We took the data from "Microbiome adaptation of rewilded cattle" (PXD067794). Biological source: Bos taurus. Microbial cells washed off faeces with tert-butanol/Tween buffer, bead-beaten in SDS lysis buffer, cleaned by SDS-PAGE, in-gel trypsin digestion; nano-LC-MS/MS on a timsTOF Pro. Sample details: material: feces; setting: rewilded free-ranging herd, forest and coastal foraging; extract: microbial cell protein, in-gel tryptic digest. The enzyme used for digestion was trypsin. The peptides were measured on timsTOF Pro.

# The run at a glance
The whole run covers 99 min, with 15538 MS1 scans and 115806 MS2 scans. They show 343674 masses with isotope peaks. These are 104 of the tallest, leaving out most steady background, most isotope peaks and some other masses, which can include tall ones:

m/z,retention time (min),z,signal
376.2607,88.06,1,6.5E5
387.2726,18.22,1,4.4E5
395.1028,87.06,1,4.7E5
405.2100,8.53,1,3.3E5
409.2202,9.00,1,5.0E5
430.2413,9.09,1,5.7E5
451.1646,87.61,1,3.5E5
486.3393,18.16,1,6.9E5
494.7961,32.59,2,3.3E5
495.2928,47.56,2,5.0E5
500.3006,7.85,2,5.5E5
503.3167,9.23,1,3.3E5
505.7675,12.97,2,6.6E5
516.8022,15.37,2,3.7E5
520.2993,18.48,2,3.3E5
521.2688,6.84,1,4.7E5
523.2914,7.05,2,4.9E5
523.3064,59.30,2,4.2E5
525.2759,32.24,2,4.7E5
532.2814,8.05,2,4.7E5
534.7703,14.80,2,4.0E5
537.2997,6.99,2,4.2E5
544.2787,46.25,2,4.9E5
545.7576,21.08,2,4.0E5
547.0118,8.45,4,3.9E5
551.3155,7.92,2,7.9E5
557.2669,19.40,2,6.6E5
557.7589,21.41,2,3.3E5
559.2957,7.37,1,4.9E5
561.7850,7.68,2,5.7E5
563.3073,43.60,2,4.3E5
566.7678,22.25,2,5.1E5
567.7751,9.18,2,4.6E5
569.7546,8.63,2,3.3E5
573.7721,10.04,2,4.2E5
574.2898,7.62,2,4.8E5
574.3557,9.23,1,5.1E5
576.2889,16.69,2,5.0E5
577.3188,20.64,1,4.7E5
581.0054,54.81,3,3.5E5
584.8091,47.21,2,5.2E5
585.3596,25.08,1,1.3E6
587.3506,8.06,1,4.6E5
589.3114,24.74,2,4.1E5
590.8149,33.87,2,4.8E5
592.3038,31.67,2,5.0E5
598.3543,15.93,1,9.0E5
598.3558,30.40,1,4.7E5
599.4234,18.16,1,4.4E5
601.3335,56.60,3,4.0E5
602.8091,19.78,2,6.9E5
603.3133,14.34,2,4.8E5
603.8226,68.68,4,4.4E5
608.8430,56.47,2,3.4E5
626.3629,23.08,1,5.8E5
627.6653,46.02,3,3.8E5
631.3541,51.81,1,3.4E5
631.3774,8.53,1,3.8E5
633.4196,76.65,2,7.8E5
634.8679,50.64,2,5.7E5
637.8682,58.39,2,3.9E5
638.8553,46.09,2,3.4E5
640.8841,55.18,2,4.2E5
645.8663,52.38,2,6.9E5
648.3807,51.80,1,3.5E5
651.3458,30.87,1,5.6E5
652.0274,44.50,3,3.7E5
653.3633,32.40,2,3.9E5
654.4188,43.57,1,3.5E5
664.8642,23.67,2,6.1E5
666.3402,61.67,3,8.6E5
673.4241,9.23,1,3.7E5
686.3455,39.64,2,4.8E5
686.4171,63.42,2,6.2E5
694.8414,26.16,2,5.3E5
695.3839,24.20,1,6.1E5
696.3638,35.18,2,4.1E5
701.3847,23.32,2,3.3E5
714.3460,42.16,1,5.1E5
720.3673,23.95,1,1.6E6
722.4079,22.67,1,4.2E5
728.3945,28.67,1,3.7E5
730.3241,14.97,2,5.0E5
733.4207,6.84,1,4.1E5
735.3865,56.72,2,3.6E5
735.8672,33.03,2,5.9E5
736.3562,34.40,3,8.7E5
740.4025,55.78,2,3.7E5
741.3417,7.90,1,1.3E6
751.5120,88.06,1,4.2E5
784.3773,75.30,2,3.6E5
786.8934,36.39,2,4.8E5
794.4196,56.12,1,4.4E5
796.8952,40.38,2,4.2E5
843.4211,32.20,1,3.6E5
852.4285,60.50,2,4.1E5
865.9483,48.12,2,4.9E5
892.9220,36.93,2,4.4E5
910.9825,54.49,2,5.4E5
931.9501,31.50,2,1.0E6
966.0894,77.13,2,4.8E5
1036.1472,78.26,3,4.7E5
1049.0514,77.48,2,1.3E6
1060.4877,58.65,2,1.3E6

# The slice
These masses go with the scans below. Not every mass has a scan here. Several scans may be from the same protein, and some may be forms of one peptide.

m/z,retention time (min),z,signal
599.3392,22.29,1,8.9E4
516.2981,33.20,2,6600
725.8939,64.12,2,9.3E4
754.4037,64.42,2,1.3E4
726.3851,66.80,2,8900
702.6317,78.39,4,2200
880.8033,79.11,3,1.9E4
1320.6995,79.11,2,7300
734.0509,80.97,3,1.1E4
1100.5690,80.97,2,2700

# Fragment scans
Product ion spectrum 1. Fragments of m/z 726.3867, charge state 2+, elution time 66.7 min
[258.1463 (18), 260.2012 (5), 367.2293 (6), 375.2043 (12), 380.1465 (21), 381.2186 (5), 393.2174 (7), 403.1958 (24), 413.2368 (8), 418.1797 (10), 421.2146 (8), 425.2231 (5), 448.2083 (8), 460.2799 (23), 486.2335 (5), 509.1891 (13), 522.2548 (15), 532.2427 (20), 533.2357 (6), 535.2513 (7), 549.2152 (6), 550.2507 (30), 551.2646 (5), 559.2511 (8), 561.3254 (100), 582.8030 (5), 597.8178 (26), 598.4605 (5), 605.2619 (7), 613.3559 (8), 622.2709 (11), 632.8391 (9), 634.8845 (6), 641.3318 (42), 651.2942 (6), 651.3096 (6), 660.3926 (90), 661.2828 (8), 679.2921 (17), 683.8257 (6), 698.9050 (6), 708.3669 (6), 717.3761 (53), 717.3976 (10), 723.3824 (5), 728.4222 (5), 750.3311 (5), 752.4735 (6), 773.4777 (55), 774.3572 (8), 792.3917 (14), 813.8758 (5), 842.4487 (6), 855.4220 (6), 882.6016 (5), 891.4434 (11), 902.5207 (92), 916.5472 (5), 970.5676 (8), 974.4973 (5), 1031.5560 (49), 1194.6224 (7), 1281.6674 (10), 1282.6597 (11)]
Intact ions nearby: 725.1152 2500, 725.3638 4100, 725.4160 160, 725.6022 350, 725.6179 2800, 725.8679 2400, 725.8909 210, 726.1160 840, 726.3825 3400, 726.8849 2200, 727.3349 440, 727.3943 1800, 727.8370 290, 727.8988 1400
Shortlist:
- GLSYEEIVTQ[+0.9840]ALK: 95%
Peak identities: 260.2012 y2; 460.2799 y4; 561.3254 y5; 660.3926 y6; 773.4777 y7; 902.5207 y8; 1031.5560 y9; 1194.6224 y10; 597.8178 y10++; 1281.6674 y11; 641.3318 y11++; 258.1463 b3; 421.2146 b4; 550.2507 b5; 679.2921 b6; 792.3917 b7; 891.4434 b8; 403.1958 b4-H2O; 532.2427 b5-H2O; 661.2828 b6-H2O; 774.3572 b7-H2O; 974.4973 b9-H2O; 522.2548 a5; 717.3761 parent-H2O++; 380.1465 SYE internal; 509.1891 SYEE internal; 1282.6597 y11 isotope

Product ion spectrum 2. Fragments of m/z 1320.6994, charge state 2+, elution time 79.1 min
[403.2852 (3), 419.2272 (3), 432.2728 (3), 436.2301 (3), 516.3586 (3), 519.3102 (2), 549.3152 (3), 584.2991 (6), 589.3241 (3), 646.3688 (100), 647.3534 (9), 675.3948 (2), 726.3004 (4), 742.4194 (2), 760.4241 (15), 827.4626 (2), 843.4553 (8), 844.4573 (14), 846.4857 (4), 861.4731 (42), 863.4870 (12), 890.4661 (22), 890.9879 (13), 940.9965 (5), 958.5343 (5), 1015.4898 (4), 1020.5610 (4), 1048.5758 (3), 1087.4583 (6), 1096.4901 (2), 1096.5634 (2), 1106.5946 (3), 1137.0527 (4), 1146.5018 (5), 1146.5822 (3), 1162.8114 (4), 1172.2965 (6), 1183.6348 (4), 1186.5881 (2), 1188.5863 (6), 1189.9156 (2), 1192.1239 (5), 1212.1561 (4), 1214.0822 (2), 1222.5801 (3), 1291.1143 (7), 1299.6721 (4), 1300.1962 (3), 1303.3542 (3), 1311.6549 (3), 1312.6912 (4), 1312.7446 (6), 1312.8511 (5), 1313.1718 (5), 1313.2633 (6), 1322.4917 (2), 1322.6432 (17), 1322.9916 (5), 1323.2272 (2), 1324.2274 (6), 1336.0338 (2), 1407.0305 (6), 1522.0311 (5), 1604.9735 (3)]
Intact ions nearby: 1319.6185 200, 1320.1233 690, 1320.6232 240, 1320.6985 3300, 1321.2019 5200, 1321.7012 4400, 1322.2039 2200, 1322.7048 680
Shortlist:
- IFGLLESTPPPPDLN[+0.9840]STTIPLNFR: 85%
- something unlisted: 15%
Peak identities: 436.2301 y3; 549.3152 y4; 646.3688 y5; 1048.5758 y9; 890.4661 y16++; 940.9965 y17++; 760.4241 b7; 861.4731 b8; 958.5343 b9; 1146.5822 y10-NH3; 1096.5634 y20-H2O++; 742.4194 b7-H2O; 843.4553 b8-H2O

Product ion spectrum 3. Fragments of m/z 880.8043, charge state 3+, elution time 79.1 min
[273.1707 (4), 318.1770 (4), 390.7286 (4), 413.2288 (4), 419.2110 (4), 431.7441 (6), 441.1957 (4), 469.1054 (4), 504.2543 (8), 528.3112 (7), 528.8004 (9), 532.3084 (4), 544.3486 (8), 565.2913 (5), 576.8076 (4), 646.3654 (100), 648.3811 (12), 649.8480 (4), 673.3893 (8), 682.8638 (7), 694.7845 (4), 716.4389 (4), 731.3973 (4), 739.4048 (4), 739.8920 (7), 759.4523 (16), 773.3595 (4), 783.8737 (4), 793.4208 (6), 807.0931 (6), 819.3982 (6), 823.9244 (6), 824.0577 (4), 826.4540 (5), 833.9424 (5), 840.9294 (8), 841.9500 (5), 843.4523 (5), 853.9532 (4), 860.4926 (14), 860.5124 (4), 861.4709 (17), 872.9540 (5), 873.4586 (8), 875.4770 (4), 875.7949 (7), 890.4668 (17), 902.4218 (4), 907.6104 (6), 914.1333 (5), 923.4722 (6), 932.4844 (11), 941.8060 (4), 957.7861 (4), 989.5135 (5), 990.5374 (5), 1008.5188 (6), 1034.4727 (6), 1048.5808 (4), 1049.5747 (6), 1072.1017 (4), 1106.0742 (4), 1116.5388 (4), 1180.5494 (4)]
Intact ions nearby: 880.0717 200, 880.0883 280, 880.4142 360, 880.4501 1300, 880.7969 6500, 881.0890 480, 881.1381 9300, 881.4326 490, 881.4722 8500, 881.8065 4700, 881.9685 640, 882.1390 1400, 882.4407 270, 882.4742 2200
Same neutral mass as scan 2, at another charge and at about the same time. The peaks in common include that scan's b8, y5, y9 and y16++.
Shortlist:
- IFGLLESTPPPPDLN[+0.9840]STTIPLNFR: 75%
- something unlisted: 25%
Peak identities: 646.3654 y5; 759.4523 y6; 860.4926 y7; 1048.5808 y9; 793.4208 y14++; 841.9500 y15++; 890.4668 y16++; 318.1770 b3; 544.3486 b5; 673.3893 b6; 861.4709 b8; 419.2110 y3-NH3; 932.4844 y17-NH3++; 843.4523 b8-H2O; 441.1957 PDLN[+0.9840] internal

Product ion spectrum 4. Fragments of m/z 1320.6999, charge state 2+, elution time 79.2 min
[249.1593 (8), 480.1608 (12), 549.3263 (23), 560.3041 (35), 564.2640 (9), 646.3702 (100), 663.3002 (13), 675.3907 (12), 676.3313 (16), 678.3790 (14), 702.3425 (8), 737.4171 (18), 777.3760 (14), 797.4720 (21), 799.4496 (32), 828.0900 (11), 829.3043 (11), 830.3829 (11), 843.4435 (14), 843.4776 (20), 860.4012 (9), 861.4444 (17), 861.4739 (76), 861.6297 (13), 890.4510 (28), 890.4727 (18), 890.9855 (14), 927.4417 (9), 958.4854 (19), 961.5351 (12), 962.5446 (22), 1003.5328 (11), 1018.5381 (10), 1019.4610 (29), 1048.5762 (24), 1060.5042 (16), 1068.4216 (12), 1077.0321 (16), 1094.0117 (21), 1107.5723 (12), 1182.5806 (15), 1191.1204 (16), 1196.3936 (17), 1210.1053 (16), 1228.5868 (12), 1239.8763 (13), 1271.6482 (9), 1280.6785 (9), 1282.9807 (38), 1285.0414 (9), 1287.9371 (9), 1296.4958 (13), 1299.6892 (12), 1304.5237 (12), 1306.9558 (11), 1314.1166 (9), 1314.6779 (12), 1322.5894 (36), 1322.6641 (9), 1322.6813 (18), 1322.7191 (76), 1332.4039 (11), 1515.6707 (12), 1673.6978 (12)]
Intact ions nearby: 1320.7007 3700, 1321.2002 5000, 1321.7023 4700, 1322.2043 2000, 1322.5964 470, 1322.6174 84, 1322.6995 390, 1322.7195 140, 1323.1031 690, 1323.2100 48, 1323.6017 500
Same precursor as scan 2 and at about the same time. The peaks in common include that scan's b8, y5, y9 and y16++.
Shortlist:
- IFGLLESTPPPPDLN[+0.9840]STTIPLNFR: 60%
- something unlisted: 40%
Peak identities: 646.3702 y5; 961.5351 y8; 1048.5762 y9; 890.4727 y16++; 861.4739 b8; 843.4776 b8-H2O

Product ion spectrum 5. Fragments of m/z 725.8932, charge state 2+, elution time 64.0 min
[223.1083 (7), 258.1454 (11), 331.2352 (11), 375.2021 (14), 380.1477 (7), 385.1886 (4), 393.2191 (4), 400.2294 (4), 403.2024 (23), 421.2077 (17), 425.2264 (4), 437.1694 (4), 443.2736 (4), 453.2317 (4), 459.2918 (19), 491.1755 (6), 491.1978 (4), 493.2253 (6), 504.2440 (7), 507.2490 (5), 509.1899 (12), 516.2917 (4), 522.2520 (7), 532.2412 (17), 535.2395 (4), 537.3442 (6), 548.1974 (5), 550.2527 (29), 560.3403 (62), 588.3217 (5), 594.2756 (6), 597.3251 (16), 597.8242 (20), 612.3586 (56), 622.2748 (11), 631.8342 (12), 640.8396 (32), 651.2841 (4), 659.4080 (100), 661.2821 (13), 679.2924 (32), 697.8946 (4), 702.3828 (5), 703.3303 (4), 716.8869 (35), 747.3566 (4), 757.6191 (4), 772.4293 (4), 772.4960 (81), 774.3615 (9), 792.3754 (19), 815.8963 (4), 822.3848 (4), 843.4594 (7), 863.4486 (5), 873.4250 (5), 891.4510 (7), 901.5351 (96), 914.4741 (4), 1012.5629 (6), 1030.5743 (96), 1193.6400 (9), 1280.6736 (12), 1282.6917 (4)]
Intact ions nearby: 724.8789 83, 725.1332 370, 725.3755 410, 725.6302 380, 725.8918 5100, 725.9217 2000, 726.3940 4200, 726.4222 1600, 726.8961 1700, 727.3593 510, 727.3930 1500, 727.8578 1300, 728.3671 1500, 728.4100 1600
Compared with scan 1, this peptide measures about 0.99 Da lighter. Shared peaks include scan 1's b3, b4, b5, b6, b7 and b8. Shifted by that mass: scan 1's y4 to 459.2918, y5 to 560.3403, y6 to 659.4080, y7 to 772.4960, y8 to 901.5351.
Shortlist:
- GLSYEEIVTQALK: 99%
Peak identities: 331.2352 y3; 459.2918 y4; 560.3403 y5; 659.4080 y6; 772.4960 y7; 901.5351 y8; 1030.5743 y9; 1193.6400 y10; 597.3251 y10++; 1280.6736 y11; 640.8396 y11++; 258.1454 b3; 421.2077 b4; 550.2527 b5; 679.2924 b6; 792.3754 b7; 891.4510 b8; 1012.5629 y9-H2O; 588.3217 y10-H2O++; 631.8342 y11-H2O++; 403.2024 b4-H2O; 532.2412 b5-H2O; 661.2821 b6-H2O; 774.3615 b7-H2O; 522.2520 a5; 863.4486 a8; 716.8869 parent-H2O++; 380.1477 SYE internal; 493.2253 LSYE internal; 509.1899 SYEE internal; 535.2395 YEEI internal; 597.8242 y10++ isotope

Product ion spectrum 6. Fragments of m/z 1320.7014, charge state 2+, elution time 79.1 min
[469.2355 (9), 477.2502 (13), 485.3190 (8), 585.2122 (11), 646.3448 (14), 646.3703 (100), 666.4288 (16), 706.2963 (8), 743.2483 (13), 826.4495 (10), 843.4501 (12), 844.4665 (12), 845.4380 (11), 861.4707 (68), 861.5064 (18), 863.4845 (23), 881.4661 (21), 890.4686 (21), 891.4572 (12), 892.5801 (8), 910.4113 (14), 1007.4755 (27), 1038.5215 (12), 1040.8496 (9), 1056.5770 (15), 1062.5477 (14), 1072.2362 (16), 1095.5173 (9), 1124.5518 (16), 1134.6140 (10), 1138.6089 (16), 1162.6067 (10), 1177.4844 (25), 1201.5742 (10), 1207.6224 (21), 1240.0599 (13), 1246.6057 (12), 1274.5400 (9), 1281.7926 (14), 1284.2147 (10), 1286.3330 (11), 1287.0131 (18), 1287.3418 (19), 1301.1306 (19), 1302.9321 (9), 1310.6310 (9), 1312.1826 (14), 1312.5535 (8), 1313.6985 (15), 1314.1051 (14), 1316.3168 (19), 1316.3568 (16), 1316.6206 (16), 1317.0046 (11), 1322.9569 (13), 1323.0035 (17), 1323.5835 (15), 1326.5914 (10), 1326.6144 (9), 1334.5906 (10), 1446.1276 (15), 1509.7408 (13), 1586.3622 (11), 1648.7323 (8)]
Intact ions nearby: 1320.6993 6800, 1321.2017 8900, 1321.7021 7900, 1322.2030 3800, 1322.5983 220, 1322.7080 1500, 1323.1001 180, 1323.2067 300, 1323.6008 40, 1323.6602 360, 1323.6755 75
Same precursor as scan 2 and at about the same time. The peaks in common include scan 2's b8, y5 and y16++.
Shortlist:
- IFGLLESTPPPPDLN[+0.9840]STTIPLNFR: 55%
- IFGLLESTPPPPDLNSTTIPLNFR at M+1: 5%
- something unlisted: 40%
A deamidated peptide is hard to tell from a heavier isotope of the unmodified one.
Peak identities for the first candidate: 646.3703 y5; 890.4686 y16++; 861.4707 b8; 881.4661 y16-H2O++; 843.4501 b8-H2O; 1134.6140 b11-H2O; 1312.1826 parent-NH3++

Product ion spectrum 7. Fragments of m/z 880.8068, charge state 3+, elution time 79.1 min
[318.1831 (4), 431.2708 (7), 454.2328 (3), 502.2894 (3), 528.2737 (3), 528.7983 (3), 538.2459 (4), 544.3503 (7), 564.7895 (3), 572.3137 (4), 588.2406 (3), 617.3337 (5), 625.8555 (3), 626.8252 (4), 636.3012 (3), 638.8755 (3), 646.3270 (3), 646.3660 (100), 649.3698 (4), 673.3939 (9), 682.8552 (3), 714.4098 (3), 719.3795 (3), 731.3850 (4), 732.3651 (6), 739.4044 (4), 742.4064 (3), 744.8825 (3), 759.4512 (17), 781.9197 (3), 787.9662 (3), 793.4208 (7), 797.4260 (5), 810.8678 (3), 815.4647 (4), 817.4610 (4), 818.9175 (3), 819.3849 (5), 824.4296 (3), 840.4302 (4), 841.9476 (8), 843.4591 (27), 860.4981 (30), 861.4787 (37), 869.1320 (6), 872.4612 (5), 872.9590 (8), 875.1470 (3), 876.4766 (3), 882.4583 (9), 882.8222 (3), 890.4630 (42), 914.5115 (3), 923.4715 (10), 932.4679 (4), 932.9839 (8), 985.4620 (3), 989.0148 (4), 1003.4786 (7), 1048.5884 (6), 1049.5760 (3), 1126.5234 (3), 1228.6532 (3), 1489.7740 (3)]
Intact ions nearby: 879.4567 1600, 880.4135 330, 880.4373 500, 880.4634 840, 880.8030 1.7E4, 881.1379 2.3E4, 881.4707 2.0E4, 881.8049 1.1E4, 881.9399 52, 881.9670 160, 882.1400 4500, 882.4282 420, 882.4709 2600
The same neutral mass as scan 2, at another charge and at about the same time. The peaks in common include scan 2's b8, y5, y9 and y16++.
Shortlist:
- IFGLLESTPPPPDLN[+0.9840]STTIPLNFR: 95%
Peak identities: 646.3660 y5; 759.4512 y6; 860.4981 y7; 1048.5884 y9; 744.8825 y13++; 793.4208 y14++; 841.9476 y15++; 890.4630 y16++; 318.1831 b3; 431.2708 b4; 544.3503 b5; 673.3939 b6; 861.4787 b8; 932.4679 y17-NH3++; 742.4064 b7-H2O; 843.4591 b8-H2O; 617.3337 PPPPDL internal

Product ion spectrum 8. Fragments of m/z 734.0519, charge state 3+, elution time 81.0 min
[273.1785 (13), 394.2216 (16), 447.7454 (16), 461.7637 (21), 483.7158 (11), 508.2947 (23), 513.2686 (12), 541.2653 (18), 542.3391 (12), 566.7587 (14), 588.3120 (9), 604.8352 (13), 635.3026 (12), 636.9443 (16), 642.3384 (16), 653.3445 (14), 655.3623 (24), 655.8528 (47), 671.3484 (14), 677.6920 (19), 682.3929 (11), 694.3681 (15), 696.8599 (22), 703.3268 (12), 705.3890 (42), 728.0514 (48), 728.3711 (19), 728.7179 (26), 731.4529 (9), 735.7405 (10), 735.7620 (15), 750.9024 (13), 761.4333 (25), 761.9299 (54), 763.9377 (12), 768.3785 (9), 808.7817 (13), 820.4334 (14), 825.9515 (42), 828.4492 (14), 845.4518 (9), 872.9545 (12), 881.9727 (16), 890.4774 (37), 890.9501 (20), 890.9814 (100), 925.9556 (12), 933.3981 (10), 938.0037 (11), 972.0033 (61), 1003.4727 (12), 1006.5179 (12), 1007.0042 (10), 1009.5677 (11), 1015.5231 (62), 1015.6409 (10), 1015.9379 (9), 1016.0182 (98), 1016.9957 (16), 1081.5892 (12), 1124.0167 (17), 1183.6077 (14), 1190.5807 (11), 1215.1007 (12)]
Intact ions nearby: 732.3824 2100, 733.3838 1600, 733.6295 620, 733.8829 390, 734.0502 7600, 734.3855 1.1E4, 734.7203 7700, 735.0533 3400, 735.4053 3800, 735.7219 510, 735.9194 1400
Shortlist:
- GLSYEEIVTQALKFFNQGR: 99%
Peak identities: 768.3785 y6; 1009.5677 y8; 604.8352 y10++; 655.3623 y11++; 761.4333 y13++; 825.9515 y14++; 890.4774 y15++; 972.0033 y16++; 1015.5231 y17++; 881.9727 y15-NH3++; 1006.5179 y17-H2O++; 1007.0042 y17-NH3++; 728.0514 parent-H2O+++; 728.3711 parent-NH3+++; 1016.0182 y17++ isotope

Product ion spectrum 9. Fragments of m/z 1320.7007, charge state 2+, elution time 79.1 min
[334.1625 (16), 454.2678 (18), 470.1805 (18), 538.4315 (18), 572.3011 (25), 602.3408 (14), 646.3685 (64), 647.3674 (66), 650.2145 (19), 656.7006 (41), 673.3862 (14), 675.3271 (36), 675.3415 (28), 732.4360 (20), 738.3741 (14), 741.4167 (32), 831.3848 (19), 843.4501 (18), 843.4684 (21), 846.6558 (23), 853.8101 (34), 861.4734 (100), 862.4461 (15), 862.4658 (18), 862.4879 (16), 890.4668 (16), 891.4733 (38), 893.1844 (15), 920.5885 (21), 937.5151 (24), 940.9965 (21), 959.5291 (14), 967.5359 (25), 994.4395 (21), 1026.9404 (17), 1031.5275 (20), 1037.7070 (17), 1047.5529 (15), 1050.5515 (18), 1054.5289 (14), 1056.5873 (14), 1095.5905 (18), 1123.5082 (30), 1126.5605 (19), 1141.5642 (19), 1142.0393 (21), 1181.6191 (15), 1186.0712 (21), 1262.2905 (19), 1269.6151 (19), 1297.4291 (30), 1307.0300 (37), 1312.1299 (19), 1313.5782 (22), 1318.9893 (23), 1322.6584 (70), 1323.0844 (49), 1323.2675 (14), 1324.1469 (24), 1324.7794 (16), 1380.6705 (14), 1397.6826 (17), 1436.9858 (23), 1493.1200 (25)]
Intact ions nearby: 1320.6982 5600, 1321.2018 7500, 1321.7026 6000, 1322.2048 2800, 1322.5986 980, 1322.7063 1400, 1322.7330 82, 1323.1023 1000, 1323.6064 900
Shortlist:
- IFGLLESTPPPPDLN[+0.9840]STTIPLNFR: 40%
- something unlisted: 60%
Peak identities: 646.3685 y5; 890.4668 y16++; 940.9965 y17++; 673.3862 b6; 861.4734 b8; 1181.6191 y22-H2O++; 843.4684 b8-H2O

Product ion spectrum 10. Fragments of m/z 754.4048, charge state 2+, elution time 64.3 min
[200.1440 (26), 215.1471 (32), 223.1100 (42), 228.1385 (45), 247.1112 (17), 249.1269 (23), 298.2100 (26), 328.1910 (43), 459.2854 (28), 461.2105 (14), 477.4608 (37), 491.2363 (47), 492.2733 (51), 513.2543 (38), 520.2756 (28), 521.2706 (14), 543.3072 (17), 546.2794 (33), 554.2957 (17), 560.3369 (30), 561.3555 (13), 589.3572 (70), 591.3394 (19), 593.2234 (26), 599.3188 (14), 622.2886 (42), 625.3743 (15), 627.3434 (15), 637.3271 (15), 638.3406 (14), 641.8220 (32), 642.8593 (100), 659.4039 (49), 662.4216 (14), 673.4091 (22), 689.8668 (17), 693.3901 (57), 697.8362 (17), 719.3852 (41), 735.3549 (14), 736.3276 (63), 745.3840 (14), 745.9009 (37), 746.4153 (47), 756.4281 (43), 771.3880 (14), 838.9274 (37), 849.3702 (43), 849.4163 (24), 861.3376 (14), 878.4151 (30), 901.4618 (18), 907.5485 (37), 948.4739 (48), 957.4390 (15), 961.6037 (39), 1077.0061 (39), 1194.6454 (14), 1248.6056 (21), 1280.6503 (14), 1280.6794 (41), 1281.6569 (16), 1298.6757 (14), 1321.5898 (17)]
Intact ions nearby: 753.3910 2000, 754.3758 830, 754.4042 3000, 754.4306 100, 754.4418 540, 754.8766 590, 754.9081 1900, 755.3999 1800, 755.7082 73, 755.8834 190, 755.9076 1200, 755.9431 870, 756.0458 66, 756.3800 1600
Shortlist:
- [+57.0215]-GLSYEEIVTQALK: 25%
- something unlisted: 75%
Peak identities: 459.2854 y4; 560.3369 y5; 659.4039 y6; 1280.6794 y11; 228.1385 b2; 736.3276 b6; 948.4739 b8; 1248.6056 b11; 543.3072 y5-NH3; 745.3840 parent-H2O++; 745.9009 parent-NH3++

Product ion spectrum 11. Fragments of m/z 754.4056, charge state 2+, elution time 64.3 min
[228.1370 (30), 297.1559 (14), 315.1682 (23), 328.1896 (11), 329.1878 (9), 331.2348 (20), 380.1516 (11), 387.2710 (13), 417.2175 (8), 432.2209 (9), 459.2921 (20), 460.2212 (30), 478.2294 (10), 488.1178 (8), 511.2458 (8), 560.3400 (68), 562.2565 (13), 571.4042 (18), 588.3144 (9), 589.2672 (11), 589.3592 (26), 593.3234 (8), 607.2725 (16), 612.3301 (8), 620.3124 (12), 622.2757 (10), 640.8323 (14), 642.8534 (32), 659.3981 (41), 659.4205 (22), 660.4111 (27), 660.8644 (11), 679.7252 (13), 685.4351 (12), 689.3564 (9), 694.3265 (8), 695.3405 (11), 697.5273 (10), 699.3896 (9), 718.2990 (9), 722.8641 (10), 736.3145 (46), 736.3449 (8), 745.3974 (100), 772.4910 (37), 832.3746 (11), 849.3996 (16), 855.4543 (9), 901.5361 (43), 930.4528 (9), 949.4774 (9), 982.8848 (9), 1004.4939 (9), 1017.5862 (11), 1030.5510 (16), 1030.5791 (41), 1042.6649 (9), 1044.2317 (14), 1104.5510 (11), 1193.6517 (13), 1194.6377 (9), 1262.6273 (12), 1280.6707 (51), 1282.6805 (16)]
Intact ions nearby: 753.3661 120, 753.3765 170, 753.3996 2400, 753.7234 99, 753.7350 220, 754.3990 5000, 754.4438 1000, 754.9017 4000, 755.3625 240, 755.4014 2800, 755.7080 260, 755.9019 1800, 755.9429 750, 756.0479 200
Compared with scan 5, the neutral mass is about 57.02 Da heavier. Shared peaks include that scan's y3, y4, y5, y7, y8, y9, y10 and y11. Moved by the same mass: scan 5's b3 to 315.1682, b4 to 478.2294, b5 to 607.2725, b6 to 736.3145, b7 to 849.3996.
Shortlist:
- [+57.0215]-GLSYEEIVTQALK: 65%
- something unlisted: 35%
Peak identities: 331.2348 y3; 459.2921 y4; 560.3400 y5; 772.4910 y7; 901.5361 y8; 1030.5791 y9; 1193.6517 y10; 1280.6707 y11; 228.1370 b2; 315.1682 b3; 478.2294 b4; 607.2725 b5; 736.3145 b6; 849.3996 b7; 588.3144 y10-H2O++; 297.1559 b3-H2O; 460.2212 b4-H2O; 589.2672 b5-H2O; 718.2990 b6-H2O; 930.4528 b8-H2O; 745.3974 parent-H2O++

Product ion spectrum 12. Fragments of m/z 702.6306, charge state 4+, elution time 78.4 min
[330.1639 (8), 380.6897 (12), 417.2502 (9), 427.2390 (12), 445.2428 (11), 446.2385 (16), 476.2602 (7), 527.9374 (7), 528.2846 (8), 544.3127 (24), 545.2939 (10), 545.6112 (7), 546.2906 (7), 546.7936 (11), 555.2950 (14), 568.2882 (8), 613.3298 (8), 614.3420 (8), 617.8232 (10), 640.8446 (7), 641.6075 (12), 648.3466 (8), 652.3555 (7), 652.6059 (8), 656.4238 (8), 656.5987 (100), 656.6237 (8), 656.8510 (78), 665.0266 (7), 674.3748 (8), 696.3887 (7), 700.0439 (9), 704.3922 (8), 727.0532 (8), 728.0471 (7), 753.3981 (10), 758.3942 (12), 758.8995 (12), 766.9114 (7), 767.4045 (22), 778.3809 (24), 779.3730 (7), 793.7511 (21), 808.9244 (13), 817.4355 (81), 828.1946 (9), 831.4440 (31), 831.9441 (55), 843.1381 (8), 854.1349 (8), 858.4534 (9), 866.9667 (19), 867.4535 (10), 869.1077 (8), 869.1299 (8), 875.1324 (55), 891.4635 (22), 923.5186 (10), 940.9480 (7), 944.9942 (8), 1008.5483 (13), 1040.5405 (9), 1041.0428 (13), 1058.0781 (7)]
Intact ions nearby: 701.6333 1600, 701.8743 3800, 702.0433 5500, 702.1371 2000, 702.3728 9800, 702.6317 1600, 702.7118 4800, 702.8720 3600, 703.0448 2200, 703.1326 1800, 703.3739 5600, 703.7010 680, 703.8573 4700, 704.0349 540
Shortlist:
- ALPFSLVSM[+15.9949]LVTQGLVHHGYLAANPR: 99%
Peak identities: 528.2846 y5; 568.2882 y10++; 617.8232 y11++; 674.3748 y12++; 766.9114 y14++; 817.4355 y15++; 545.2939 y15+++; 866.9667 y16++; 923.5186 y17++; 665.0266 y18+++; 1040.5405 y19++; 727.0532 y20+++; 793.7511 y22+++; 875.1324 y24+++; 656.5987 y24++++; 758.3942 y14-NH3++; 808.9244 y15-NH3++; 858.4534 y16-NH3++; 1008.5483 y19-CH4SO++; 445.2428 LPFS internal; 544.3127 PFSLV internal; 656.8510 y24++++ isotope; 758.8995 y14-NH3++ isotope; 1041.0428 y19++ isotope

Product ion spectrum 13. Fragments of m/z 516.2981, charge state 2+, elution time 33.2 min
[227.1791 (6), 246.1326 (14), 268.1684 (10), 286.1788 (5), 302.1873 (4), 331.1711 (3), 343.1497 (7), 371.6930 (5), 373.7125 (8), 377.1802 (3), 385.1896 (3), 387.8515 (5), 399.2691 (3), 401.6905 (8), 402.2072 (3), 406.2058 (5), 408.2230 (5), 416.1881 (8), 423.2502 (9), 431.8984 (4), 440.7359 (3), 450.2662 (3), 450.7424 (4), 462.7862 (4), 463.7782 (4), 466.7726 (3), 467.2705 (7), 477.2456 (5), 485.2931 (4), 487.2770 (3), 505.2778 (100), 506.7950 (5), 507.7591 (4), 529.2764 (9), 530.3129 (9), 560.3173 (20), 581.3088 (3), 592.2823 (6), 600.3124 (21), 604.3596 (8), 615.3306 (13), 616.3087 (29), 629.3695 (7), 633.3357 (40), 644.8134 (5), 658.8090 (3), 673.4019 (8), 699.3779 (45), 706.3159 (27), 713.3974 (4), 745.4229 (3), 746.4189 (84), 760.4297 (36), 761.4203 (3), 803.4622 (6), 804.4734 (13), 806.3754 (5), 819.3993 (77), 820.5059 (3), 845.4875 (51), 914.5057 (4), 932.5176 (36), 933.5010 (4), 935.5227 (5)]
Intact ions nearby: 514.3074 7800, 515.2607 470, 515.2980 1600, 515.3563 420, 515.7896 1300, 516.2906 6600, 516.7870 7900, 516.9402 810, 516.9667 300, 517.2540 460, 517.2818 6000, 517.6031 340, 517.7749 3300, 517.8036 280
Shortlist:
- VSVIQPGGFK: 99%
Peak identities: 408.2230 y4; 505.2778 y5; 633.3357 y6; 746.4189 y7; 373.7125 y7++; 845.4875 y8; 423.2502 y8++; 932.5176 y9; 286.1788 b3; 616.3087 y6-NH3; 914.5057 y9-H2O; 268.1684 b3-H2O

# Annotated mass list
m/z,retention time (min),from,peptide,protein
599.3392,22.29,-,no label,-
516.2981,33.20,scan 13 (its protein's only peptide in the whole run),VSVIQPGGFK,HSD17B2 (rests on one peptide)
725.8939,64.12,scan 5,GLSYEEIVTQALK,LOC788112 protein (A5PJH7)
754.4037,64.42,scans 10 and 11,[+57.0215]-GLSYEEIVTQALK (uncertain),"LOC788112 protein (A5PJH7), if the peptide is right"
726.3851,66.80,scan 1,GLSYEEIVTQ[+0.9840]ALK,LOC788112 protein (A5PJH7)
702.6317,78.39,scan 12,ALPFSLVSM[+15.9949]LVTQGLVHHGYLAANPR,OCIAD2
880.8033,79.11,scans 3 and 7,IFGLLESTPPPPDLN[+0.9840]STTIPLNFR,LOC788112 protein (A5PJH7)
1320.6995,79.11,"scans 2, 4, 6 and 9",IFGLLESTPPPPDLN[+0.9840]STTIPLNFR,LOC788112 protein (A5PJH7)
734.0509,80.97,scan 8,GLSYEEIVTQALKFFNQGR,LOC788112 protein (A5PJH7)
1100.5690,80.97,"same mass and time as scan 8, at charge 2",GLSYEEIVTQALKFFNQGR,LOC788112 protein (A5PJH7)

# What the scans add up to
- Scans 1, 2, 5, 7 and 8: 3 peptides of LOC788112 protein (LOC788112, A5PJH7). These scans cover residues 24-42 and 47-70 of its 172 residues. Scans 3, 4, 6, 9, 10 and 11 may belong here too.